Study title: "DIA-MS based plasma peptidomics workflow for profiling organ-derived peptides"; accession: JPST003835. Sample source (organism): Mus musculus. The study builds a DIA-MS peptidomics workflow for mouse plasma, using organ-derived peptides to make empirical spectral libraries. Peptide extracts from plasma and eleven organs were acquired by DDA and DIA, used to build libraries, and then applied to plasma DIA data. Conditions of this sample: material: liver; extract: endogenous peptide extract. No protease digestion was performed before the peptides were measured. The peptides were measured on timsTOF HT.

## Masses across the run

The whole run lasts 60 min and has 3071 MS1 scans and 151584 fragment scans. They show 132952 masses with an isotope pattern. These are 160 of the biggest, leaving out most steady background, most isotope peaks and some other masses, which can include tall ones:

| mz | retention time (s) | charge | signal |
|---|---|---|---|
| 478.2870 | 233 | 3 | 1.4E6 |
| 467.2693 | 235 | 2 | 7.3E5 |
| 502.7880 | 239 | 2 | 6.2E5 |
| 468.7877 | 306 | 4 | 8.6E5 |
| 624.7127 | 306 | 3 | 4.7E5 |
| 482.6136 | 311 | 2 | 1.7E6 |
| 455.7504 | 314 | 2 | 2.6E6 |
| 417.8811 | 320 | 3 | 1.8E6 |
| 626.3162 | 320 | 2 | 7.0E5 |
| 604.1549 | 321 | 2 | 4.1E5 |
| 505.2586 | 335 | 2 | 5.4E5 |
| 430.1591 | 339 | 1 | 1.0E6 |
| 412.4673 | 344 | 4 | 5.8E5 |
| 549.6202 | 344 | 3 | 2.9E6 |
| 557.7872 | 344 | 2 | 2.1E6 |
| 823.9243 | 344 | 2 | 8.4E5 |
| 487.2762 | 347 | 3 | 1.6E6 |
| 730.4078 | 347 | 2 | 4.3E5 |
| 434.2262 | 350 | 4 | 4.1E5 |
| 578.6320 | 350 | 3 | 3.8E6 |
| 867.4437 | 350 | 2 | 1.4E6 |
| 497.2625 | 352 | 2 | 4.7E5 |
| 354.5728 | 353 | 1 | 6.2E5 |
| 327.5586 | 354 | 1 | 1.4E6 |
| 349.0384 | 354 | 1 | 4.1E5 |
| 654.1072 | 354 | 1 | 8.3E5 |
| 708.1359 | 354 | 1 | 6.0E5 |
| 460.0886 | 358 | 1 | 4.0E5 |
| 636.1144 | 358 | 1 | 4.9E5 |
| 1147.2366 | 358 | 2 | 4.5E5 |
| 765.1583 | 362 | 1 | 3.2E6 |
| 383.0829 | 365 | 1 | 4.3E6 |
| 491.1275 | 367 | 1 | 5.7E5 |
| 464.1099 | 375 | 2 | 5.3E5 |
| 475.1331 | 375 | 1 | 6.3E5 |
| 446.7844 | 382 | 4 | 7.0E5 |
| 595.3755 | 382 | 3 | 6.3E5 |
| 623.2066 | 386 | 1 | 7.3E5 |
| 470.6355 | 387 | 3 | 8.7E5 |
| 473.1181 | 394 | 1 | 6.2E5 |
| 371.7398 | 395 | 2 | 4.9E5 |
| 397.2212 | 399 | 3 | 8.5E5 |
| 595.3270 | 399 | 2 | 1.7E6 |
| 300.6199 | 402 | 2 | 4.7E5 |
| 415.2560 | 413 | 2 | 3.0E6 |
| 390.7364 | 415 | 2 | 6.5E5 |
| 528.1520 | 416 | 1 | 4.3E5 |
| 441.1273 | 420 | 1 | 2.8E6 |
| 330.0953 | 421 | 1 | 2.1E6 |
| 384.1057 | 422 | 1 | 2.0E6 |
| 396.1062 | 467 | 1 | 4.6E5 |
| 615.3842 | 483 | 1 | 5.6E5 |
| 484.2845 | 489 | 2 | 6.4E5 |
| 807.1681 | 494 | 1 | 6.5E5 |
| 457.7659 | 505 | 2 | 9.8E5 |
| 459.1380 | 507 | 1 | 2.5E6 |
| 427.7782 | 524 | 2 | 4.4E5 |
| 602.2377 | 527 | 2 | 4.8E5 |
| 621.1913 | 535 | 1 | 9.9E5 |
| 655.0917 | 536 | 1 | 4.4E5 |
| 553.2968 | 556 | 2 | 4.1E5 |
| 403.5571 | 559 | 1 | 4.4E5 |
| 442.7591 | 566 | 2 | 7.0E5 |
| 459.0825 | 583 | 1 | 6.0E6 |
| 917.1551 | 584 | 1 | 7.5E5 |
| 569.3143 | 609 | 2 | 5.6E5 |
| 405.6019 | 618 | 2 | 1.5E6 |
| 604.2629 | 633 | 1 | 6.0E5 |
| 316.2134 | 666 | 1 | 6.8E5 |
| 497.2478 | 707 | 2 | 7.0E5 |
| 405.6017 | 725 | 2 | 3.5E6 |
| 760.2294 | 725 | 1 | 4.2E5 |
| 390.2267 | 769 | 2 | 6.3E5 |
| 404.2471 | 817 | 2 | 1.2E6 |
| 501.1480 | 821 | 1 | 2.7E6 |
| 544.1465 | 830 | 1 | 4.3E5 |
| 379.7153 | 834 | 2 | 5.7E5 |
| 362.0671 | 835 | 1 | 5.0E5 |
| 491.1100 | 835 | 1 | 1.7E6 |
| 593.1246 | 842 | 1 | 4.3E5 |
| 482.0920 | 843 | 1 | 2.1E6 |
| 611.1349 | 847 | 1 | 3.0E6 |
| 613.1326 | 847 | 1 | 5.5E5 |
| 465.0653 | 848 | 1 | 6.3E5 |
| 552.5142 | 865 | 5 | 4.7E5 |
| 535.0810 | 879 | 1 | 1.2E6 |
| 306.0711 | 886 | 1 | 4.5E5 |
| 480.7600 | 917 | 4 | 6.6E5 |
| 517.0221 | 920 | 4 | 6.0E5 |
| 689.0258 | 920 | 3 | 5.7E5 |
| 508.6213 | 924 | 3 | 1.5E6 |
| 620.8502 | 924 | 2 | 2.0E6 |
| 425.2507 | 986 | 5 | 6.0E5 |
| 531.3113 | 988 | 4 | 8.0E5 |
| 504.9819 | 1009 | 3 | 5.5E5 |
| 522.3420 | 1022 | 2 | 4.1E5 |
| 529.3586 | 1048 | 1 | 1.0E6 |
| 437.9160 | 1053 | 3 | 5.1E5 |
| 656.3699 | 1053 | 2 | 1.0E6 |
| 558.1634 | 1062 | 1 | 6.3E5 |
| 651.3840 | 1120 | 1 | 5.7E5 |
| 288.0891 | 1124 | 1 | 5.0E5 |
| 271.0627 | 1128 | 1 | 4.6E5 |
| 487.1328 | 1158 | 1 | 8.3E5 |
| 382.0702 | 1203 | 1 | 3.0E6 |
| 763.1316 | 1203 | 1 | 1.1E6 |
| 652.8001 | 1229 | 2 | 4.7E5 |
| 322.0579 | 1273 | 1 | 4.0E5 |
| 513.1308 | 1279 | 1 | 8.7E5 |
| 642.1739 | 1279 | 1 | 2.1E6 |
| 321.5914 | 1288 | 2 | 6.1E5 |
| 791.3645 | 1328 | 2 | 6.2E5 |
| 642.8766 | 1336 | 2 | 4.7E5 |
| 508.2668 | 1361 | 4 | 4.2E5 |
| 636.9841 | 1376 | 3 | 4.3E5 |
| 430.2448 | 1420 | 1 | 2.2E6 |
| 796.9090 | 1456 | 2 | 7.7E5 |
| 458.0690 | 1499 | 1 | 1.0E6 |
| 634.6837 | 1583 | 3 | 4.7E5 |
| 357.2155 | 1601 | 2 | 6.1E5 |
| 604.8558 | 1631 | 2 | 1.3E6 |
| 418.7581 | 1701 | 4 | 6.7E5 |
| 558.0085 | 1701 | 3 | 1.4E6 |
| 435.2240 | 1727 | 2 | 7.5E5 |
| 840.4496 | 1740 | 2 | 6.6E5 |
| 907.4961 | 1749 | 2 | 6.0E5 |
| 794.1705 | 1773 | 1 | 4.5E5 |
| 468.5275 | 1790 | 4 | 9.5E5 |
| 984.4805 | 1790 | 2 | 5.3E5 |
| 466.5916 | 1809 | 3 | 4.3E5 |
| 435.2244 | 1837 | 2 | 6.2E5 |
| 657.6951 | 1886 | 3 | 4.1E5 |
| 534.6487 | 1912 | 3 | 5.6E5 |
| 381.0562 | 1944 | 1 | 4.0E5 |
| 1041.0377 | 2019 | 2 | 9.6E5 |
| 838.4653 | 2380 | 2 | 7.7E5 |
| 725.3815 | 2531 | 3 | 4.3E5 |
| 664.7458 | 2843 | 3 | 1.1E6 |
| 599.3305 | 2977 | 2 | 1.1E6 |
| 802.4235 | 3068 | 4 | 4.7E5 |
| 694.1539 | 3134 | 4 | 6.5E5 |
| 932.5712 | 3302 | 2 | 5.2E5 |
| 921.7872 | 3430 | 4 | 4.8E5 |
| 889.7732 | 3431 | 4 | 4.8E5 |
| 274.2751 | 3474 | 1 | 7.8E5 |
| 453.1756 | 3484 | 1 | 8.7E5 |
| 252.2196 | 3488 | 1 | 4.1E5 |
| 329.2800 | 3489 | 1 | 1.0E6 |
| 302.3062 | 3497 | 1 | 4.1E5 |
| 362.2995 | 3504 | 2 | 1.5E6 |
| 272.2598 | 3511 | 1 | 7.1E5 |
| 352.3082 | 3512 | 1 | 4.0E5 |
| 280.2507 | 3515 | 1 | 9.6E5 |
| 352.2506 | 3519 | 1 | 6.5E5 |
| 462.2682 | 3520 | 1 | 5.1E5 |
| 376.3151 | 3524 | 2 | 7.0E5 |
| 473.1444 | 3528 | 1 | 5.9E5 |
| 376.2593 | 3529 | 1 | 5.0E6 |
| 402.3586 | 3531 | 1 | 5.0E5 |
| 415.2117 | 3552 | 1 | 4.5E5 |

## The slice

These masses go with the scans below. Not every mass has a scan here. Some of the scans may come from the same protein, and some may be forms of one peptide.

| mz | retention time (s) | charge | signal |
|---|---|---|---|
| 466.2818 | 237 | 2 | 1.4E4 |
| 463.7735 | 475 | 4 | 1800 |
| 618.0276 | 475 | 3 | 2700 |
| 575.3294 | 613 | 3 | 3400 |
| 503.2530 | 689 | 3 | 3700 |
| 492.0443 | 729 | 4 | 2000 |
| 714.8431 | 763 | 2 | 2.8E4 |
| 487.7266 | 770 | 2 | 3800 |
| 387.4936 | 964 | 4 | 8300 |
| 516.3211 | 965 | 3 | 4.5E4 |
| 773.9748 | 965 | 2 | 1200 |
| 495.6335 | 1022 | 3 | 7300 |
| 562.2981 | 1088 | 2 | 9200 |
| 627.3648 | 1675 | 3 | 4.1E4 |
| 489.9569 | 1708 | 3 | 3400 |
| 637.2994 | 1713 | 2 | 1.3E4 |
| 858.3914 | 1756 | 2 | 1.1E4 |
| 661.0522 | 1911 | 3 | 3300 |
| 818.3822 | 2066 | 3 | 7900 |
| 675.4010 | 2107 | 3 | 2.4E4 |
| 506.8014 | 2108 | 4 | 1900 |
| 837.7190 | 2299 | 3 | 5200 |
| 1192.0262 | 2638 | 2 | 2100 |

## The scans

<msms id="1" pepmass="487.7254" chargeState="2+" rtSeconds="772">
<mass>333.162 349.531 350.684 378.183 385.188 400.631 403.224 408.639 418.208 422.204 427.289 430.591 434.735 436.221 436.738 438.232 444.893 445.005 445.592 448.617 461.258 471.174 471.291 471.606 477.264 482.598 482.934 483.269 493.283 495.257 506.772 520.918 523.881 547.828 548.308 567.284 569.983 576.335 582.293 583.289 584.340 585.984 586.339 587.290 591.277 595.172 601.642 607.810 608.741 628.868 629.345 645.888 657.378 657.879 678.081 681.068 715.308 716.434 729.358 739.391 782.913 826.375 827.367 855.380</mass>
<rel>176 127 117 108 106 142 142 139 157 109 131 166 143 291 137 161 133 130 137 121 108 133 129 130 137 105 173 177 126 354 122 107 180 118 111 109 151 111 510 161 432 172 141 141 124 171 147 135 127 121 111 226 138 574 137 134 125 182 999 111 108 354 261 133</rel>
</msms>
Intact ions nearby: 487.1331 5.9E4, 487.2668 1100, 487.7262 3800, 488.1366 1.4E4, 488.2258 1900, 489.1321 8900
Matched peaks:
mz,ion
729.36,y6
582.29,y5
495.26,y4
826.38,y7-NH3
436.22,int(SGKY)
333.16,b6++
438.23,y3
422.20,y7++
Putative peptide: MNFSGKYQ
Est. probability: 99%
From: Fatty acid-binding protein, liver (Fabp1, P12710)

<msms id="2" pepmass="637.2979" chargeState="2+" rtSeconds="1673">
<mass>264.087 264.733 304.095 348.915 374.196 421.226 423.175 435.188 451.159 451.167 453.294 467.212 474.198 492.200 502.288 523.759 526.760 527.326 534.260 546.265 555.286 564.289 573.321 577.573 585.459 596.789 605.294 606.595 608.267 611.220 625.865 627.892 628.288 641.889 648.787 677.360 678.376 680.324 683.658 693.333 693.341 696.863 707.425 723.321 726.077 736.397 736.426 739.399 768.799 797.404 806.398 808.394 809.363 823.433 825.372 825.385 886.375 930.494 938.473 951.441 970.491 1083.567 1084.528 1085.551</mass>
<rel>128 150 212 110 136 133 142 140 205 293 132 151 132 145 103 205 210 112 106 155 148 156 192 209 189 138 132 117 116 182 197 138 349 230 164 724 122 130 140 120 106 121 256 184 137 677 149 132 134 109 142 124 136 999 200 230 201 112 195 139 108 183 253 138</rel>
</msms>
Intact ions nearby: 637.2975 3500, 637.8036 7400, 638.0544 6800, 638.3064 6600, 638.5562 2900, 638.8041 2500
Matched peaks:
mz,ion
823.43,y7
736.40,y6
628.29,p-H2O++
451.17,b3
1084.53,y9
304.10,b2
886.38,b7
723.32,b6
423.18,a3
806.40,y7-NH3
474.20,b4-CH4SO
605.29,p-CH4SO++
970.49,y8
534.26,y4-NH3
Putative peptide: (+42.01)-M(+15.99)NFSGKYQLQ
Est. probability: 99%
From: Fatty acid-binding protein, liver (Fabp1, P12710)

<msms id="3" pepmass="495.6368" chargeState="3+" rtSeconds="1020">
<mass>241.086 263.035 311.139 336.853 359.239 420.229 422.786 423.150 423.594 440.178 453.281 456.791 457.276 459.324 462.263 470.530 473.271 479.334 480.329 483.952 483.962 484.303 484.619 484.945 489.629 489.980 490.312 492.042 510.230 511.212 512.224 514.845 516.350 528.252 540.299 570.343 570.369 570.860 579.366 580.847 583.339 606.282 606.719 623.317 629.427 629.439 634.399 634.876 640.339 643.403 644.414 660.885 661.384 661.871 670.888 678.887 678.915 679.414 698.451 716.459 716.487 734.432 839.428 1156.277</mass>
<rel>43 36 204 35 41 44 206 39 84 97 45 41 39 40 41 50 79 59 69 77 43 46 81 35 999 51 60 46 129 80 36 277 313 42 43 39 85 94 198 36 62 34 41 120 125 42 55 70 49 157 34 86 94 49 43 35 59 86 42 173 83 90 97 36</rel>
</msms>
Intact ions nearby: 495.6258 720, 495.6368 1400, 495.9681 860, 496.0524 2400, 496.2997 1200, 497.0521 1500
Matched peaks:
mz,ion
489.63,p-H2O+++
516.35,y5
514.85,y10++
422.79,y8++
311.14,b3-NH3
579.37,y11++
716.46,y7
643.40,y12++
510.23,b5-H2O
623.32,b6-H2O
440.18,b4-NH3
839.43,b8-NH3
661.38,b13-NH3++
570.86,y11-NH3++
679.41,y13++ isotope
660.89,b13-H2O++
570.37,y11-H2O++
511.21,b5-NH3
634.88,y12-NH3++
479.33,y9++
678.92,y13++
634.40,y12-H2O++
540.30,b11-H2O++
629.44,y6
698.45,y7-H2O
459.32,y4
Putative peptide: QAQEALKSLGALKK
Est. probability: 99%
From: Transducin beta-like protein 2 (Tbl2, Q9R099)

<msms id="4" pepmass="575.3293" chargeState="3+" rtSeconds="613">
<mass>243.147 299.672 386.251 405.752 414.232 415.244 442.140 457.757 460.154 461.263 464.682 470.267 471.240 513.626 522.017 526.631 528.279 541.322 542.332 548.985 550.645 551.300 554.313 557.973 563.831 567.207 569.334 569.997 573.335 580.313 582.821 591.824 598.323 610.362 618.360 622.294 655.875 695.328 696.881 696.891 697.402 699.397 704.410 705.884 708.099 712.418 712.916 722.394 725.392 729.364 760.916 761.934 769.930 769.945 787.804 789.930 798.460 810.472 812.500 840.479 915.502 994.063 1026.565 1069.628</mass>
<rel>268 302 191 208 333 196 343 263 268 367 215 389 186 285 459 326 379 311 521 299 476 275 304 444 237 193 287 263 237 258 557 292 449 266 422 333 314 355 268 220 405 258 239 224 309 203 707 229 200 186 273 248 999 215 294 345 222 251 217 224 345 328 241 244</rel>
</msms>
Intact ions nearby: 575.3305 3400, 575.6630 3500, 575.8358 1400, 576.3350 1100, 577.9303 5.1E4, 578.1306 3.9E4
Matched peaks:
mz,ion
769.93,y14++
582.82,y11-H2O++
542.33,b5
598.32,y5
697.40,y6
470.27,y8++
461.26,y8-H2O++
414.23,b4
655.88,y12++
554.31,y10-H2O++
299.67,y5++
591.82,y11++
569.33,p-H2O+++
513.63,y14+++
760.92,y14-H2O++
696.88,b13++
457.76,b9++
580.31,y5-H2O
810.47,y7
1026.57,y9
563.83,b11++
405.75,y7++
712.42,y13++
725.39,b14++
Putative peptide: GKDIKGVSEIVHEGKK
Est. probability: 99%
From: Fatty acid-binding protein, liver (Fabp1, P12710)

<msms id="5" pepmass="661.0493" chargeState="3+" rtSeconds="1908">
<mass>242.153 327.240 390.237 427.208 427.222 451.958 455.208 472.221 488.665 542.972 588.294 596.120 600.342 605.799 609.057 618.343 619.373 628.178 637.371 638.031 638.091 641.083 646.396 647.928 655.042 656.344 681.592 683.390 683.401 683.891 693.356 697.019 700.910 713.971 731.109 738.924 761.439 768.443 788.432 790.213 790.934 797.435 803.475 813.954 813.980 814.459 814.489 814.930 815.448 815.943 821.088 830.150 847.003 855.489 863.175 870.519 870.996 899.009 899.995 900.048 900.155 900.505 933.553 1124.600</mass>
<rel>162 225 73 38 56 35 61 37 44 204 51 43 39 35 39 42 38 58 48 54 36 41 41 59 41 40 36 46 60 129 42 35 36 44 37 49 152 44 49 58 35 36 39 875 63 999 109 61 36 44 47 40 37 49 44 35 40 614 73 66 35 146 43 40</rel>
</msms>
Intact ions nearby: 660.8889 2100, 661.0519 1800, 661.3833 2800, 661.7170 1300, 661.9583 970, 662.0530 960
Matched peaks:
mz,ion
814.46,y15++ isotope
813.95,y15++
899.01,y17++
242.15,b3
390.24,y4
637.37,y18+++
618.34,y6
655.04,p-H2O+++
600.34,y6-H2O
803.48,y8
700.91,y13++
Putative peptide: AIGLPEDLIQKGKDIKGVS
Est. probability: 90%
From: Fatty acid-binding protein, liver (Fabp1, P12710)

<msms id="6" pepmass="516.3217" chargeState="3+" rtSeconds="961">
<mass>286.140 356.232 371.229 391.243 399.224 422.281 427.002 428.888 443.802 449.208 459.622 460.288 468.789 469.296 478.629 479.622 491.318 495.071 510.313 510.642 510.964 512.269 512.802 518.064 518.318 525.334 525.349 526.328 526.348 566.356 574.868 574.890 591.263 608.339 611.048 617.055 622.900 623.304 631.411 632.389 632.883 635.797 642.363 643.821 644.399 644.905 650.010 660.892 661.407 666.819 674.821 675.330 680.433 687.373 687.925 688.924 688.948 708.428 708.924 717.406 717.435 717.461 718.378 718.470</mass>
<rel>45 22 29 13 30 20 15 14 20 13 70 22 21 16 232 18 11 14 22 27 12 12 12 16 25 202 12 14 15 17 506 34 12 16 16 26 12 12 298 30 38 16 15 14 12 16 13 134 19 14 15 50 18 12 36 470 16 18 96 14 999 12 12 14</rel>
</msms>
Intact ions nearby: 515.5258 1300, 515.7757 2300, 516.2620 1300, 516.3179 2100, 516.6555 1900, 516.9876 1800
Matched peaks:
mz,ion
717.44,y12++
574.87,y9++
688.92,y11++
631.41,y10++
478.63,y12+++
525.33,y8++
708.92,y12-NH3++
286.14,b3
399.22,b4
371.23,a4
510.64,p-NH3+++
510.31,p-H2O+++
443.80,y7++
708.43,b12++
566.36,y9-NH3++
622.90,y10-NH3++
Putative peptide: LGDIVYKRVSKRI
Est. probability: 99%
From: Fatty acid-binding protein, liver (Fabp1, P12710)

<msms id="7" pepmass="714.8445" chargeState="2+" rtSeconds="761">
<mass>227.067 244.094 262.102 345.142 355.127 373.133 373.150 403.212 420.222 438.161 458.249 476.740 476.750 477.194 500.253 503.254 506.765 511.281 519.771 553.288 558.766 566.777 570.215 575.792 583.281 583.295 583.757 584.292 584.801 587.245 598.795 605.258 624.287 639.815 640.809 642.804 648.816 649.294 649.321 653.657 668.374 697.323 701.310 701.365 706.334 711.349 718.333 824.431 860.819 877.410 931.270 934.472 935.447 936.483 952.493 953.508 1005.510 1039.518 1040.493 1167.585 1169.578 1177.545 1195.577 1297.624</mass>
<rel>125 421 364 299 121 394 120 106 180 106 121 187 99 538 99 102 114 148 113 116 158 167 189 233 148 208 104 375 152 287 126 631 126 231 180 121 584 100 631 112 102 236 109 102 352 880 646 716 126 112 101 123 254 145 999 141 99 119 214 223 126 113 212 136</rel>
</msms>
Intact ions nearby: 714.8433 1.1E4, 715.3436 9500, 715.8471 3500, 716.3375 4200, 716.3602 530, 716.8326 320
Matched peaks:
mz,ion
952.49,b8
711.35,b6
824.43,b7
718.33,y6
605.26,y5
649.32,b11++ isotope
648.82,b11++
477.19,y4
244.09,y2-H2O
373.13,y3-NH3
584.29,b10++
262.10,y2
706.33,p-NH3++
345.14,int(SQE)
587.25,y5-H2O
935.45,b8-NH3
639.82,b11-H2O++
1167.59,b10
420.22,b4
583.28,b5
934.47,b8-H2O
1039.52,b9
1177.55,y10-NH3
701.31,y6-NH3
476.75,b8++
Putative peptide: FSGKYQLQSQEN
Est. probability: 99%
From: Fatty acid-binding protein, liver (Fabp1, P12710)

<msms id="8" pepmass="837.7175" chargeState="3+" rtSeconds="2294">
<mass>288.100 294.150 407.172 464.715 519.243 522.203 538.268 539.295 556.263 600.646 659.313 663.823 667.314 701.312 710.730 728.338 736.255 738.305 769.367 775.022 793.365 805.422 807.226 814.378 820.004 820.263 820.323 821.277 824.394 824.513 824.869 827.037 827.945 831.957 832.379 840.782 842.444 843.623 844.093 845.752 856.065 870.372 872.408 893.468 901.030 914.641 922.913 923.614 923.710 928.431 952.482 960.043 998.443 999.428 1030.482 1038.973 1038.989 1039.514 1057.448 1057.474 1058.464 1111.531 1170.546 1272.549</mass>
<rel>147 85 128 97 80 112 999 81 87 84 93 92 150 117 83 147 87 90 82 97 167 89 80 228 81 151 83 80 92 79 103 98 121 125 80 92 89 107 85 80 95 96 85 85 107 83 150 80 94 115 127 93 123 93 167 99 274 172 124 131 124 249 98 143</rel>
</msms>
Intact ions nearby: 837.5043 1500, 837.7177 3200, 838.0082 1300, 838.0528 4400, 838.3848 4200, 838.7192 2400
Matched peaks:
mz,ion
538.27,y4
1038.99,y17++
1111.53,b9
814.38,y6
1030.48,y17-NH3++
667.31,y5
922.91,b15++
288.10,b2
1272.55,y10
1057.47,y8
407.17,a3
998.44,b8
928.43,y7
522.20,b4
464.72,y7++
870.37,b7
663.82,b11++
556.26,b9++
294.15,y2
Putative peptide: (+42.01)-MNFSGKYQLQSQENFEPFM(+15.99)K
Est. probability: 99%
From: Fatty acid-binding protein, liver (Fabp1, P12710)

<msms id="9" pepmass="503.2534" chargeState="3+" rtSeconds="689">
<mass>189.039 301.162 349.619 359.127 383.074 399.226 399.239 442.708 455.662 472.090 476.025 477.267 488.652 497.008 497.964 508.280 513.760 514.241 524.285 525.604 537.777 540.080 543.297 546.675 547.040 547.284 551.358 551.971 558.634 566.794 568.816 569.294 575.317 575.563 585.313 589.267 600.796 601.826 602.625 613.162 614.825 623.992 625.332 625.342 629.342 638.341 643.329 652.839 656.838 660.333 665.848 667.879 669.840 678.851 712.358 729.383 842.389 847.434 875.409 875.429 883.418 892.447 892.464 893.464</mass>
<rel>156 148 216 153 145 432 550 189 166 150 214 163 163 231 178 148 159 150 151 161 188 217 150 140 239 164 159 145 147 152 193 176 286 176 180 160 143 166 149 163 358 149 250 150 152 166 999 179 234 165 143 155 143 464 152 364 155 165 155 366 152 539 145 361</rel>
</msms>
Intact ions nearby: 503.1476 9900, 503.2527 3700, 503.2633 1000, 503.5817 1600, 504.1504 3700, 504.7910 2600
Matched peaks:
mz,ion
643.33,b12-H2O++
399.24,b3
678.85,b13-H2O++
875.43,b7
614.83,b11-H2O++
625.33,b5
537.78,b9++
847.43,a7
712.36,b6
883.42,y9
Putative peptide: RELPESYKAATGAD
Est. probability: 90%
From: Nucleoside diphosphate-linked moiety X motif 6 (Nudt6, Q8CH40)

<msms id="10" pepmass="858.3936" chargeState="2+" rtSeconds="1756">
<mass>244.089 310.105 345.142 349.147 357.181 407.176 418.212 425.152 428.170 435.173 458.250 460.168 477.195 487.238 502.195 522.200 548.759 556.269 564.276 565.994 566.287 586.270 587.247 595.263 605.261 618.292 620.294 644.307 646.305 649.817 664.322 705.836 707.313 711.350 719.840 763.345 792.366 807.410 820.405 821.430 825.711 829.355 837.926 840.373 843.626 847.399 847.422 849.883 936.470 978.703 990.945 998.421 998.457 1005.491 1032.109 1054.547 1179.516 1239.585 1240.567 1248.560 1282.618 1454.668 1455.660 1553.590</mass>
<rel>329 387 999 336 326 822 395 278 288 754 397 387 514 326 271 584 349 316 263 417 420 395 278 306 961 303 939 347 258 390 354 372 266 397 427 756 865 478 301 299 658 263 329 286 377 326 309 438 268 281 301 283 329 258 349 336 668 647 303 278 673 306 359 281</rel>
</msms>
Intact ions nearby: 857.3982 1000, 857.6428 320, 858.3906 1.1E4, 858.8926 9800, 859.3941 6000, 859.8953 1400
Compared with scan 7, this peptide measures about 287.10 Da heavier. The peaks in common include scan 7's y4 and y5. Shifted by that mass, divided by the ion's charge: scan 7's b4 to 707.31 (b6 here), b6 to 998.46 (b8 here), b8 to 1239.59 (b10 here), b8++ to 620.29 (b10++ here), b10 to 1454.67 (b12 here).
Matched peaks:
mz,ion
345.14,int(SQE)
605.26,y5
620.29,b10++
792.37,b13++
407.18,a3
763.35,y13-NH3++
435.17,b3
1239.59,b10
522.20,b4
477.20,y4
849.88,p-NH3++
460.17,y4-NH3
705.84,y12-H2O++
1455.66,b12 isotope
244.09,y2-H2O
998.46,b8
556.27,b9++
1454.67,b12
587.25,y5-H2O
707.31,b6
829.36,y7-NH3
Putative peptide: (+42.01)-MNFSGKYQLQSQEN
Est. probability: 99%
From: Fatty acid-binding protein, liver (Fabp1, P12710)

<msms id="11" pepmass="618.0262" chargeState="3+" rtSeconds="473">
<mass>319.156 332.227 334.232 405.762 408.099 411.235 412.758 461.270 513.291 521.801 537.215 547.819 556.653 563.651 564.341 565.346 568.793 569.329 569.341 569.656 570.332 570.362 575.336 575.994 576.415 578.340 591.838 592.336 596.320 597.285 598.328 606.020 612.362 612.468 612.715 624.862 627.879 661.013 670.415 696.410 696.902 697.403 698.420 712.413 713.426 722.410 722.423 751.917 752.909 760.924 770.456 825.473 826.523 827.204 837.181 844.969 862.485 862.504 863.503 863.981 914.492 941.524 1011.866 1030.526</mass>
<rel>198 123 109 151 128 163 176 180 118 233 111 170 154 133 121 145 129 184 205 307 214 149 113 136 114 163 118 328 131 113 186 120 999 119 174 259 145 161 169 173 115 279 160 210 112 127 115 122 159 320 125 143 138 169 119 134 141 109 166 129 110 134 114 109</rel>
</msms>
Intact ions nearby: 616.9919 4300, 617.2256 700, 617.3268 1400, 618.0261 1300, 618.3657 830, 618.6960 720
Against scan 4, the neutral mass is about 128.09 Da heavier. Recurring here: that scan's y5, y6, y11++ and y13++. Moved by the same mass, divided by the ion's charge: scan 4's b5 to 670.42 (b6 here), b9++ to 521.80 (b10++ here), b11++ to 627.88 (b12++ here), b13++ to 760.92 (b14++ here).
Matched peaks:
mz,ion
612.36,p-NH3+++
760.92,b14++
697.40,y6
521.80,b10++
712.41,y13++
569.34,b11-H2O++
598.33,y5
461.27,y4
696.41,b13++
670.42,b6
578.34,b11++
411.24,b4-H2O
627.88,b12++
825.47,y15-NH3++
862.49,y16++
826.52,b8
844.97,b16-NH3++
332.23,y3
751.92,b14-H2O++
513.29,b10-NH3++
591.84,y11++
Putative peptide: KGKDIKGVSEIVHEGKK
Est. probability: 99%
From: Fatty acid-binding protein, liver (Fabp1, P12710)

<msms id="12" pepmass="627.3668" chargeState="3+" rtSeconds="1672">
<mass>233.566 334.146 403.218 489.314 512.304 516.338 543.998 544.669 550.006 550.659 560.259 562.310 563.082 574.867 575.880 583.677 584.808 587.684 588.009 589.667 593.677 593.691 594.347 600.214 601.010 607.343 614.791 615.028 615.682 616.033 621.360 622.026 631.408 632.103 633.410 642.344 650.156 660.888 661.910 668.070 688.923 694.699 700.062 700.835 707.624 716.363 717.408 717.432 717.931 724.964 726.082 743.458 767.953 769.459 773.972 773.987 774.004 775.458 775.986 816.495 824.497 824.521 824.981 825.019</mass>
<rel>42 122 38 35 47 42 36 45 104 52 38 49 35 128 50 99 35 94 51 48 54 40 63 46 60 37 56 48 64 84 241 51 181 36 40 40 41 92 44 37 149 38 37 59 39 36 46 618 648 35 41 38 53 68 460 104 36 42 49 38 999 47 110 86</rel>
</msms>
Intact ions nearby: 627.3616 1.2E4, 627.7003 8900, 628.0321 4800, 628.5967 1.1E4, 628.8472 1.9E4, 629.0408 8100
Relative to scan 6, this peptide measures about 333.14 Da heavier. The peaks in common include scan 6's y9++, y10++, y11++ and y12++.
Matched peaks:
mz,ion
824.50,y14++
717.93,y12++ isotope
717.43,y12++
773.97,y13++
621.36,p-H2O+++
631.41,y10++
688.92,y11++
574.87,y9++
334.15,b3
593.68,y15+++
Putative peptide: TMTLGDIVYKRVSKRI
Est. probability: 90%
From: Fatty acid-binding protein, liver (Fabp1, P12710)

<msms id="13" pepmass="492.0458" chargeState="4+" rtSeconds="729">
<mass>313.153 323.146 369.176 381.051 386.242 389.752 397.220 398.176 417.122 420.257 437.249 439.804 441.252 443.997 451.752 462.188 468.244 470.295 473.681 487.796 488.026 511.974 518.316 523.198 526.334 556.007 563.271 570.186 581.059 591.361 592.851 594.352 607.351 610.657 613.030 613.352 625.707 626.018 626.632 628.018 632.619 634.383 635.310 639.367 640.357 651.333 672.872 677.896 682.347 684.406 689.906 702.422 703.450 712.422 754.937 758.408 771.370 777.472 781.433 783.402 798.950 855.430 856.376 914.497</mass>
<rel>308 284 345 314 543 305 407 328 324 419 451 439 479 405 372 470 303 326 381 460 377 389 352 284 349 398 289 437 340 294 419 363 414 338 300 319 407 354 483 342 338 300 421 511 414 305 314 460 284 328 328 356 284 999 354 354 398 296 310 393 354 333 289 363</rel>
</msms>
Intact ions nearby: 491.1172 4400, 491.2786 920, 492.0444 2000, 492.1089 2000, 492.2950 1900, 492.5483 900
Against scan 4, the neutral mass is about 241.19 Da heavier. Moved by the same mass, divided by the ion's charge: that scan's y5++ to 420.26 (y7++ here), y7++ to 526.33 (y9++ here), y11++ to 712.42 (y13++ here).
Matched peaks:
mz,ion
712.42,y13++
487.80,p-NH3++++
420.26,y7++
914.50,b9
526.33,y9++
634.38,y11++
Putative peptide: GKDIKGVSEIVHEGKKIK
Est. probability: 60%
From: Fatty acid-binding protein, liver (Fabp1, P12710), if the peptide is right

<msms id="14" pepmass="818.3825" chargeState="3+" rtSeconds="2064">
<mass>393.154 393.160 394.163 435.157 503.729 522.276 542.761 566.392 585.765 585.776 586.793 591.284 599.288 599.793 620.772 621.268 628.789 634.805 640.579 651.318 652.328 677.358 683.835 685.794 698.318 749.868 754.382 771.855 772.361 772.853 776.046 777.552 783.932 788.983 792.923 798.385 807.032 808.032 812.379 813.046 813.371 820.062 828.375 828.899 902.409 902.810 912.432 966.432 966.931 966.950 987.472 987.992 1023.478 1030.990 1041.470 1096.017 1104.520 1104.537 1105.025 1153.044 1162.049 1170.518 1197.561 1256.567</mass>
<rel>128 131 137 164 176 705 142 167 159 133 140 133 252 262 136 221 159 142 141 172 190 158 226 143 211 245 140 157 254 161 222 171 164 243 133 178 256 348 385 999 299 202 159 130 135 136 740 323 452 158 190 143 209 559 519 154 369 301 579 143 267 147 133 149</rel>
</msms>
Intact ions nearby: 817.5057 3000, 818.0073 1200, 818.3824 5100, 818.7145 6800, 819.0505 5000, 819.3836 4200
Matched peaks:
mz,ion
912.43,y7
522.28,y4
1105.03,y18++ isotope
1030.99,y17++
1041.47,y8
966.93,b16++ isotope
812.38,p-H2O+++
1104.52,y18++
966.43,b16++
813.37,y13++
599.79,b10++ isotope
599.29,b10++
698.32,b12-NH3++
1023.48,y8-H2O
987.47,y16++
798.39,y6
651.32,y5
628.79,y10++
828.38,b7
1096.02,y18-NH3++
1256.57,y10
1153.04,y19-NH3++
1197.56,b10
393.16,b3
Putative peptide: MNFSGKYQLQSQENFEPFMK
Est. probability: 99%
From: Fatty acid-binding protein, liver (Fabp1, P12710)

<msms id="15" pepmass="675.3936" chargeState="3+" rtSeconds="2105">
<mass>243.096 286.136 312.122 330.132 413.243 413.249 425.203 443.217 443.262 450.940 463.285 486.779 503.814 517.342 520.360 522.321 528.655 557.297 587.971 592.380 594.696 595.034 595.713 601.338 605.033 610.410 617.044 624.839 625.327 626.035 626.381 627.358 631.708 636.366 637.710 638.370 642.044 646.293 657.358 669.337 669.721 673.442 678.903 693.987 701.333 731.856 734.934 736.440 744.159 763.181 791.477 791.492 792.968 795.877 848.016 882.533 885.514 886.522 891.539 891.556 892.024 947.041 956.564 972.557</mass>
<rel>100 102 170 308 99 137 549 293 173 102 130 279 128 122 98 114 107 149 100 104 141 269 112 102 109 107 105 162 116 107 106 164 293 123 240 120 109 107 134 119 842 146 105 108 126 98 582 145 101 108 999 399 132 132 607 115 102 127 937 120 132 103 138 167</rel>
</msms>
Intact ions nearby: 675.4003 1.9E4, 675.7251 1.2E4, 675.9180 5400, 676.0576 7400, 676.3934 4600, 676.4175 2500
Matched peaks:
mz,ion
791.48,y14++
891.54,y16++
669.72,p-NH3+++
848.02,y15++
734.93,y13++
425.20,b4-H2O
330.13,b3
443.22,b4
486.78,y9++
595.03,y16+++ isotope
637.71,y17+++
443.26,y8++
312.12,b3-H2O
972.56,y9
673.44,y6
594.70,y16+++
517.34,y4
882.53,y16-H2O++
947.04,y17-H2O++
885.51,y8
243.10,b2
413.24,b7++
Putative peptide: (+42.01)-AESIIIRVQSPDGVKRIT
Est. probability: 99%
From: Nuclear protein localization protein 4 homolog (Nploc4, P60670)

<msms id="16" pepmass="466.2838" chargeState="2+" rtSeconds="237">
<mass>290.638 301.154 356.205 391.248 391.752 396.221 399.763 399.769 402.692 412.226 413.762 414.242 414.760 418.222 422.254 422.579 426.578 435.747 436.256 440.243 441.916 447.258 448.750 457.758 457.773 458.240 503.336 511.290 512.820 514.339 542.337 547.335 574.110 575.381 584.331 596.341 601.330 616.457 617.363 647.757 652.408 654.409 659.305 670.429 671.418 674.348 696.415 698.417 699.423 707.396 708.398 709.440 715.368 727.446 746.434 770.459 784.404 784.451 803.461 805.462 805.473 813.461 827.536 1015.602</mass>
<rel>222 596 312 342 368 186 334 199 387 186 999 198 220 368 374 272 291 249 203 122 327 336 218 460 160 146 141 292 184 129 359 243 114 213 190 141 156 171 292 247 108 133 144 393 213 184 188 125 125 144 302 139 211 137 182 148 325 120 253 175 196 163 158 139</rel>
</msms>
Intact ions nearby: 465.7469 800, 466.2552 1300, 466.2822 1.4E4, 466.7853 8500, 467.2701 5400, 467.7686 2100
Matched peaks:
mz,ion
413.76,b8++
670.43,b6
542.34,b5
803.46,y8
412.23,b4-NH3
746.43,y7
457.77,p-NH3++
601.33,y6-NH3
709.44,b7-H2O
727.45,b7
514.34,a5
652.41,b6-H2O
Putative peptide: KGKDIKGVS
Est. probability: 99%
From: Fatty acid-binding protein, liver (Fabp1, P12710)

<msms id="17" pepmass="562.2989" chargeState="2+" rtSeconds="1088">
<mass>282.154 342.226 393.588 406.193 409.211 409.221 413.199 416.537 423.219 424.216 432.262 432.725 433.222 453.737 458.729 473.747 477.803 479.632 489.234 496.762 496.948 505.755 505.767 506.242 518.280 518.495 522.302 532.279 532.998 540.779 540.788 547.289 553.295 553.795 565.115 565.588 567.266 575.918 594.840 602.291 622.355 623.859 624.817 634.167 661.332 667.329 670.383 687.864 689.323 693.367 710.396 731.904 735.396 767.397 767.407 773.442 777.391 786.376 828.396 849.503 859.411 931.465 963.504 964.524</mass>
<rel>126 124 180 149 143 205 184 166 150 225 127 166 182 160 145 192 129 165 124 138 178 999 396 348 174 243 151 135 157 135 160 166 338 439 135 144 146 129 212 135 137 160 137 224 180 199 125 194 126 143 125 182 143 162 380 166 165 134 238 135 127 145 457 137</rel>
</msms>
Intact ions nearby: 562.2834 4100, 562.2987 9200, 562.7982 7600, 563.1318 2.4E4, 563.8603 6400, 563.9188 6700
Matched peaks:
mz,ion
963.50,y9-NH3
553.80,p-H2O++ isotope
767.41,y7
553.30,p-H2O++
828.40,b8-NH3
661.33,a7
453.74,y8-NH3++
522.30,y4
423.22,b8++
693.37,y6-NH3
602.29,b6
689.32,b7
710.40,y6
Putative peptide: (+42.01)-TGRGTSSRFL
Est. probability: 99%
From: Large ribosomal subunit protein mL43 (Mrpl43, Q99N89)

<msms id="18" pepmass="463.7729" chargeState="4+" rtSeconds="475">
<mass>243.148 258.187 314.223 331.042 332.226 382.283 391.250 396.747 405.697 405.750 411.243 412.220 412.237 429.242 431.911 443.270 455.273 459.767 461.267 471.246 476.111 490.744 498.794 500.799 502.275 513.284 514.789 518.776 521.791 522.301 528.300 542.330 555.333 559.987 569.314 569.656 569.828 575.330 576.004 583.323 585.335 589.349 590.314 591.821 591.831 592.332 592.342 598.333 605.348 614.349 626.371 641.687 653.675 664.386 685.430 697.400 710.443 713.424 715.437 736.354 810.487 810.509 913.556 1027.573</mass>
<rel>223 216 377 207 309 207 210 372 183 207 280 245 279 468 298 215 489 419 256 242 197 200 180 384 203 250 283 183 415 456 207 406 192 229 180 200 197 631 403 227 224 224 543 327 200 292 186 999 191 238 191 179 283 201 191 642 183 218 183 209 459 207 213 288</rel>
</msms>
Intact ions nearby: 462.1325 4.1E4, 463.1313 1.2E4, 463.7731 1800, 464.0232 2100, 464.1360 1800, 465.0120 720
The same neutral mass as scan 11, at another charge and at about the same time. Shared peaks include that scan's b10++, y3, y4, y5, y6 and y11++.
Matched peaks:
mz,ion
598.33,y5
697.40,y6
575.33,y16+++
429.24,b4
810.49,y7
521.79,b10++
542.33,b5
314.22,b3
396.75,y7-H2O++
332.23,y3
592.33,y11++ isotope
411.24,b4-H2O
461.27,y4
513.28,b10-NH3++
412.22,b4-NH3
583.32,y11-NH3++
913.56,b9
405.75,y7++
591.83,y11++
569.83,b11-NH3++
569.31,b16+++
Putative peptide: KGKDIKGVSEIVHEGKK
Est. probability: 99%
From: Fatty acid-binding protein, liver (Fabp1, P12710)

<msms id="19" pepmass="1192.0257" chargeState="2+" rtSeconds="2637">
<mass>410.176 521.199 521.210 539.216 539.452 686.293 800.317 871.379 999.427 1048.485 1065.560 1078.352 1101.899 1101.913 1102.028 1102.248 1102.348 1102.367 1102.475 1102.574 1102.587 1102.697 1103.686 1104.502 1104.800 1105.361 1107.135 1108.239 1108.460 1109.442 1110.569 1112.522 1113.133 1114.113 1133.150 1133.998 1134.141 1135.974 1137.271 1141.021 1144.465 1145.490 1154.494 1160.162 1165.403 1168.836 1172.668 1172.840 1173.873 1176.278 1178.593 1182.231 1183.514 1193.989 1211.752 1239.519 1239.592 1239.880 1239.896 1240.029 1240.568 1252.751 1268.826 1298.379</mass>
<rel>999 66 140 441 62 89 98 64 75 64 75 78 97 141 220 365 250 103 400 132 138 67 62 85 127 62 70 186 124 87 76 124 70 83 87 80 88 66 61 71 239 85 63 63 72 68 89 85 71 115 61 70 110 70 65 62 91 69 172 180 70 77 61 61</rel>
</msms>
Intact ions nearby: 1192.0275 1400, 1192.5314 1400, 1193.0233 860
Compared with scan 8, the neutral mass is about 128.09 Da lighter. Shifted by that mass: that scan's y4 to 410.18 (y3 here), y5 to 539.22 (y4 here), y6 to 686.29 (y5 here), y10 to 1144.47 (y9 here).
Matched peaks:
mz,ion
410.18,y3
539.22,y4
1144.47,y9
521.21,y4-H2O
1183.51,p-NH3++
800.32,y6
1239.59,b10
686.29,y5
1048.49,y17++
Putative peptide: (+42.01)-MNFSGKYQLQSQENFEPFM(+15.99)
Est. probability: 90%
From: Fatty acid-binding protein, liver (Fabp1, P12710)

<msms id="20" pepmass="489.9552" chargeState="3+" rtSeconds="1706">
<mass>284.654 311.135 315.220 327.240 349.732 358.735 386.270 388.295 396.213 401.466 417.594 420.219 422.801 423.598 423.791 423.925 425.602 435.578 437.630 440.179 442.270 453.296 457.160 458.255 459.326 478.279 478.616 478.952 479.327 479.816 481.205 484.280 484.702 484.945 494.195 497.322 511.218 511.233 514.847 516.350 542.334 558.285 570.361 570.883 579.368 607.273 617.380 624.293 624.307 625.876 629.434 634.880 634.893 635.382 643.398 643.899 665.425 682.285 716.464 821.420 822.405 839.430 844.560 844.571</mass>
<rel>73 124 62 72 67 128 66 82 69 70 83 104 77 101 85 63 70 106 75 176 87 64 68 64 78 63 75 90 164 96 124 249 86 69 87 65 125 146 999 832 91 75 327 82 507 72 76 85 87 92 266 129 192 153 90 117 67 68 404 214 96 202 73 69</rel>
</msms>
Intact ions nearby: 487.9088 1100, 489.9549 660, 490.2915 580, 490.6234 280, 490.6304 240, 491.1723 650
Against scan 3, this peptide measures about 17.04 Da lighter. Recurring here: scan 3's y4, y5, y6, y7, y9++, y10++, y11++ and y12++.
Matched peaks:
mz,ion
514.85,y10++
516.35,y5
579.37,y11++
716.46,y7
570.36,y11-H2O++
629.43,y6
484.28,p-NH3+++
821.42,b8-H2O
839.43,b8
440.18,b4
479.33,y9++
635.38,y12-NH3++ isotope
634.88,y12-NH3++
358.74,y7++
511.22,b5
311.14,b3
643.90,y12++ isotope
420.22,b8++
822.41,b8-NH3
643.40,y12++
494.20,b5-NH3
624.29,b6
388.30,y3
459.33,y4
844.56,y8
607.27,b6-NH3
349.73,y7-H2O++
315.22,y6++
Putative peptide: (-17.03)-QAQEALKSLGALKK
Est. probability: 99%
From: Transducin beta-like protein 2 (Tbl2, Q9R099)

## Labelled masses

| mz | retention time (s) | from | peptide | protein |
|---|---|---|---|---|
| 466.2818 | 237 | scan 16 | KGKDIKGVS | Fabp1 |
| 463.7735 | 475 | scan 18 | KGKDIKGVSEIVHEGKK | Fabp1 |
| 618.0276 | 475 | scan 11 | KGKDIKGVSEIVHEGKK | Fabp1 |
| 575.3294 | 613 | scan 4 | GKDIKGVSEIVHEGKK | Fabp1 |
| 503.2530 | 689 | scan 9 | RELPESYKAATGAD | Nudt6 |
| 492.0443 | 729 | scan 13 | GKDIKGVSEIVHEGKKIK (uncertain) | Fabp1, if the peptide is right |
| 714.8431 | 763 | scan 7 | FSGKYQLQSQEN | Fabp1 |
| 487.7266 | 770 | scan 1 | MNFSGKYQ | Fabp1 |
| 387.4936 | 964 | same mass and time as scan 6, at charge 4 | LGDIVYKRVSKRI | Fabp1 |
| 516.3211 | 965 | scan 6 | LGDIVYKRVSKRI | Fabp1 |
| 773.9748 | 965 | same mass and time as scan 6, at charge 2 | LGDIVYKRVSKRI | Fabp1 |
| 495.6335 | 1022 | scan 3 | QAQEALKSLGALKK | Tbl2 |
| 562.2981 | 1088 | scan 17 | (+42.01)-TGRGTSSRFL | Mrpl43 |
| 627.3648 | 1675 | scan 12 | TMTLGDIVYKRVSKRI | Fabp1 |
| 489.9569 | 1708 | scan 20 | (-17.03)-QAQEALKSLGALKK | Tbl2 |
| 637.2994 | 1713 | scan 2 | (+42.01)-M(+15.99)NFSGKYQLQ | Fabp1 |
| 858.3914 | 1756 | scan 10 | (+42.01)-MNFSGKYQLQSQEN | Fabp1 |
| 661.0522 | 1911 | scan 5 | AIGLPEDLIQKGKDIKGVS | Fabp1 |
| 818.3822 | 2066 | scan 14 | MNFSGKYQLQSQENFEPFMK | Fabp1 |
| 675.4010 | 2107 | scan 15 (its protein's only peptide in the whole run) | (+42.01)-AESIIIRVQSPDGVKRIT | Nploc4 (rests on one peptide) |
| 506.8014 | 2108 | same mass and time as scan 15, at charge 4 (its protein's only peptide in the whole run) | (+42.01)-AESIIIRVQSPDGVKRIT | Nploc4 (rests on one peptide) |
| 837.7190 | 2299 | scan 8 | (+42.01)-MNFSGKYQLQSQENFEPFM(+15.99)K | Fabp1 |
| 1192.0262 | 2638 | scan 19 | (+42.01)-MNFSGKYQLQSQENFEPFM(+15.99) | Fabp1 |

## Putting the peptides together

- Scans 1, 2, 4, 5, 6, 7, 8, 10, 11, 12, 14, 16, 18 and 19: 12 peptides of Fatty acid-binding protein, liver (Fabp1, P12710). These scans cover residues 1-47 and 112-127 of its 127 residues. Scan 13 may belong here too.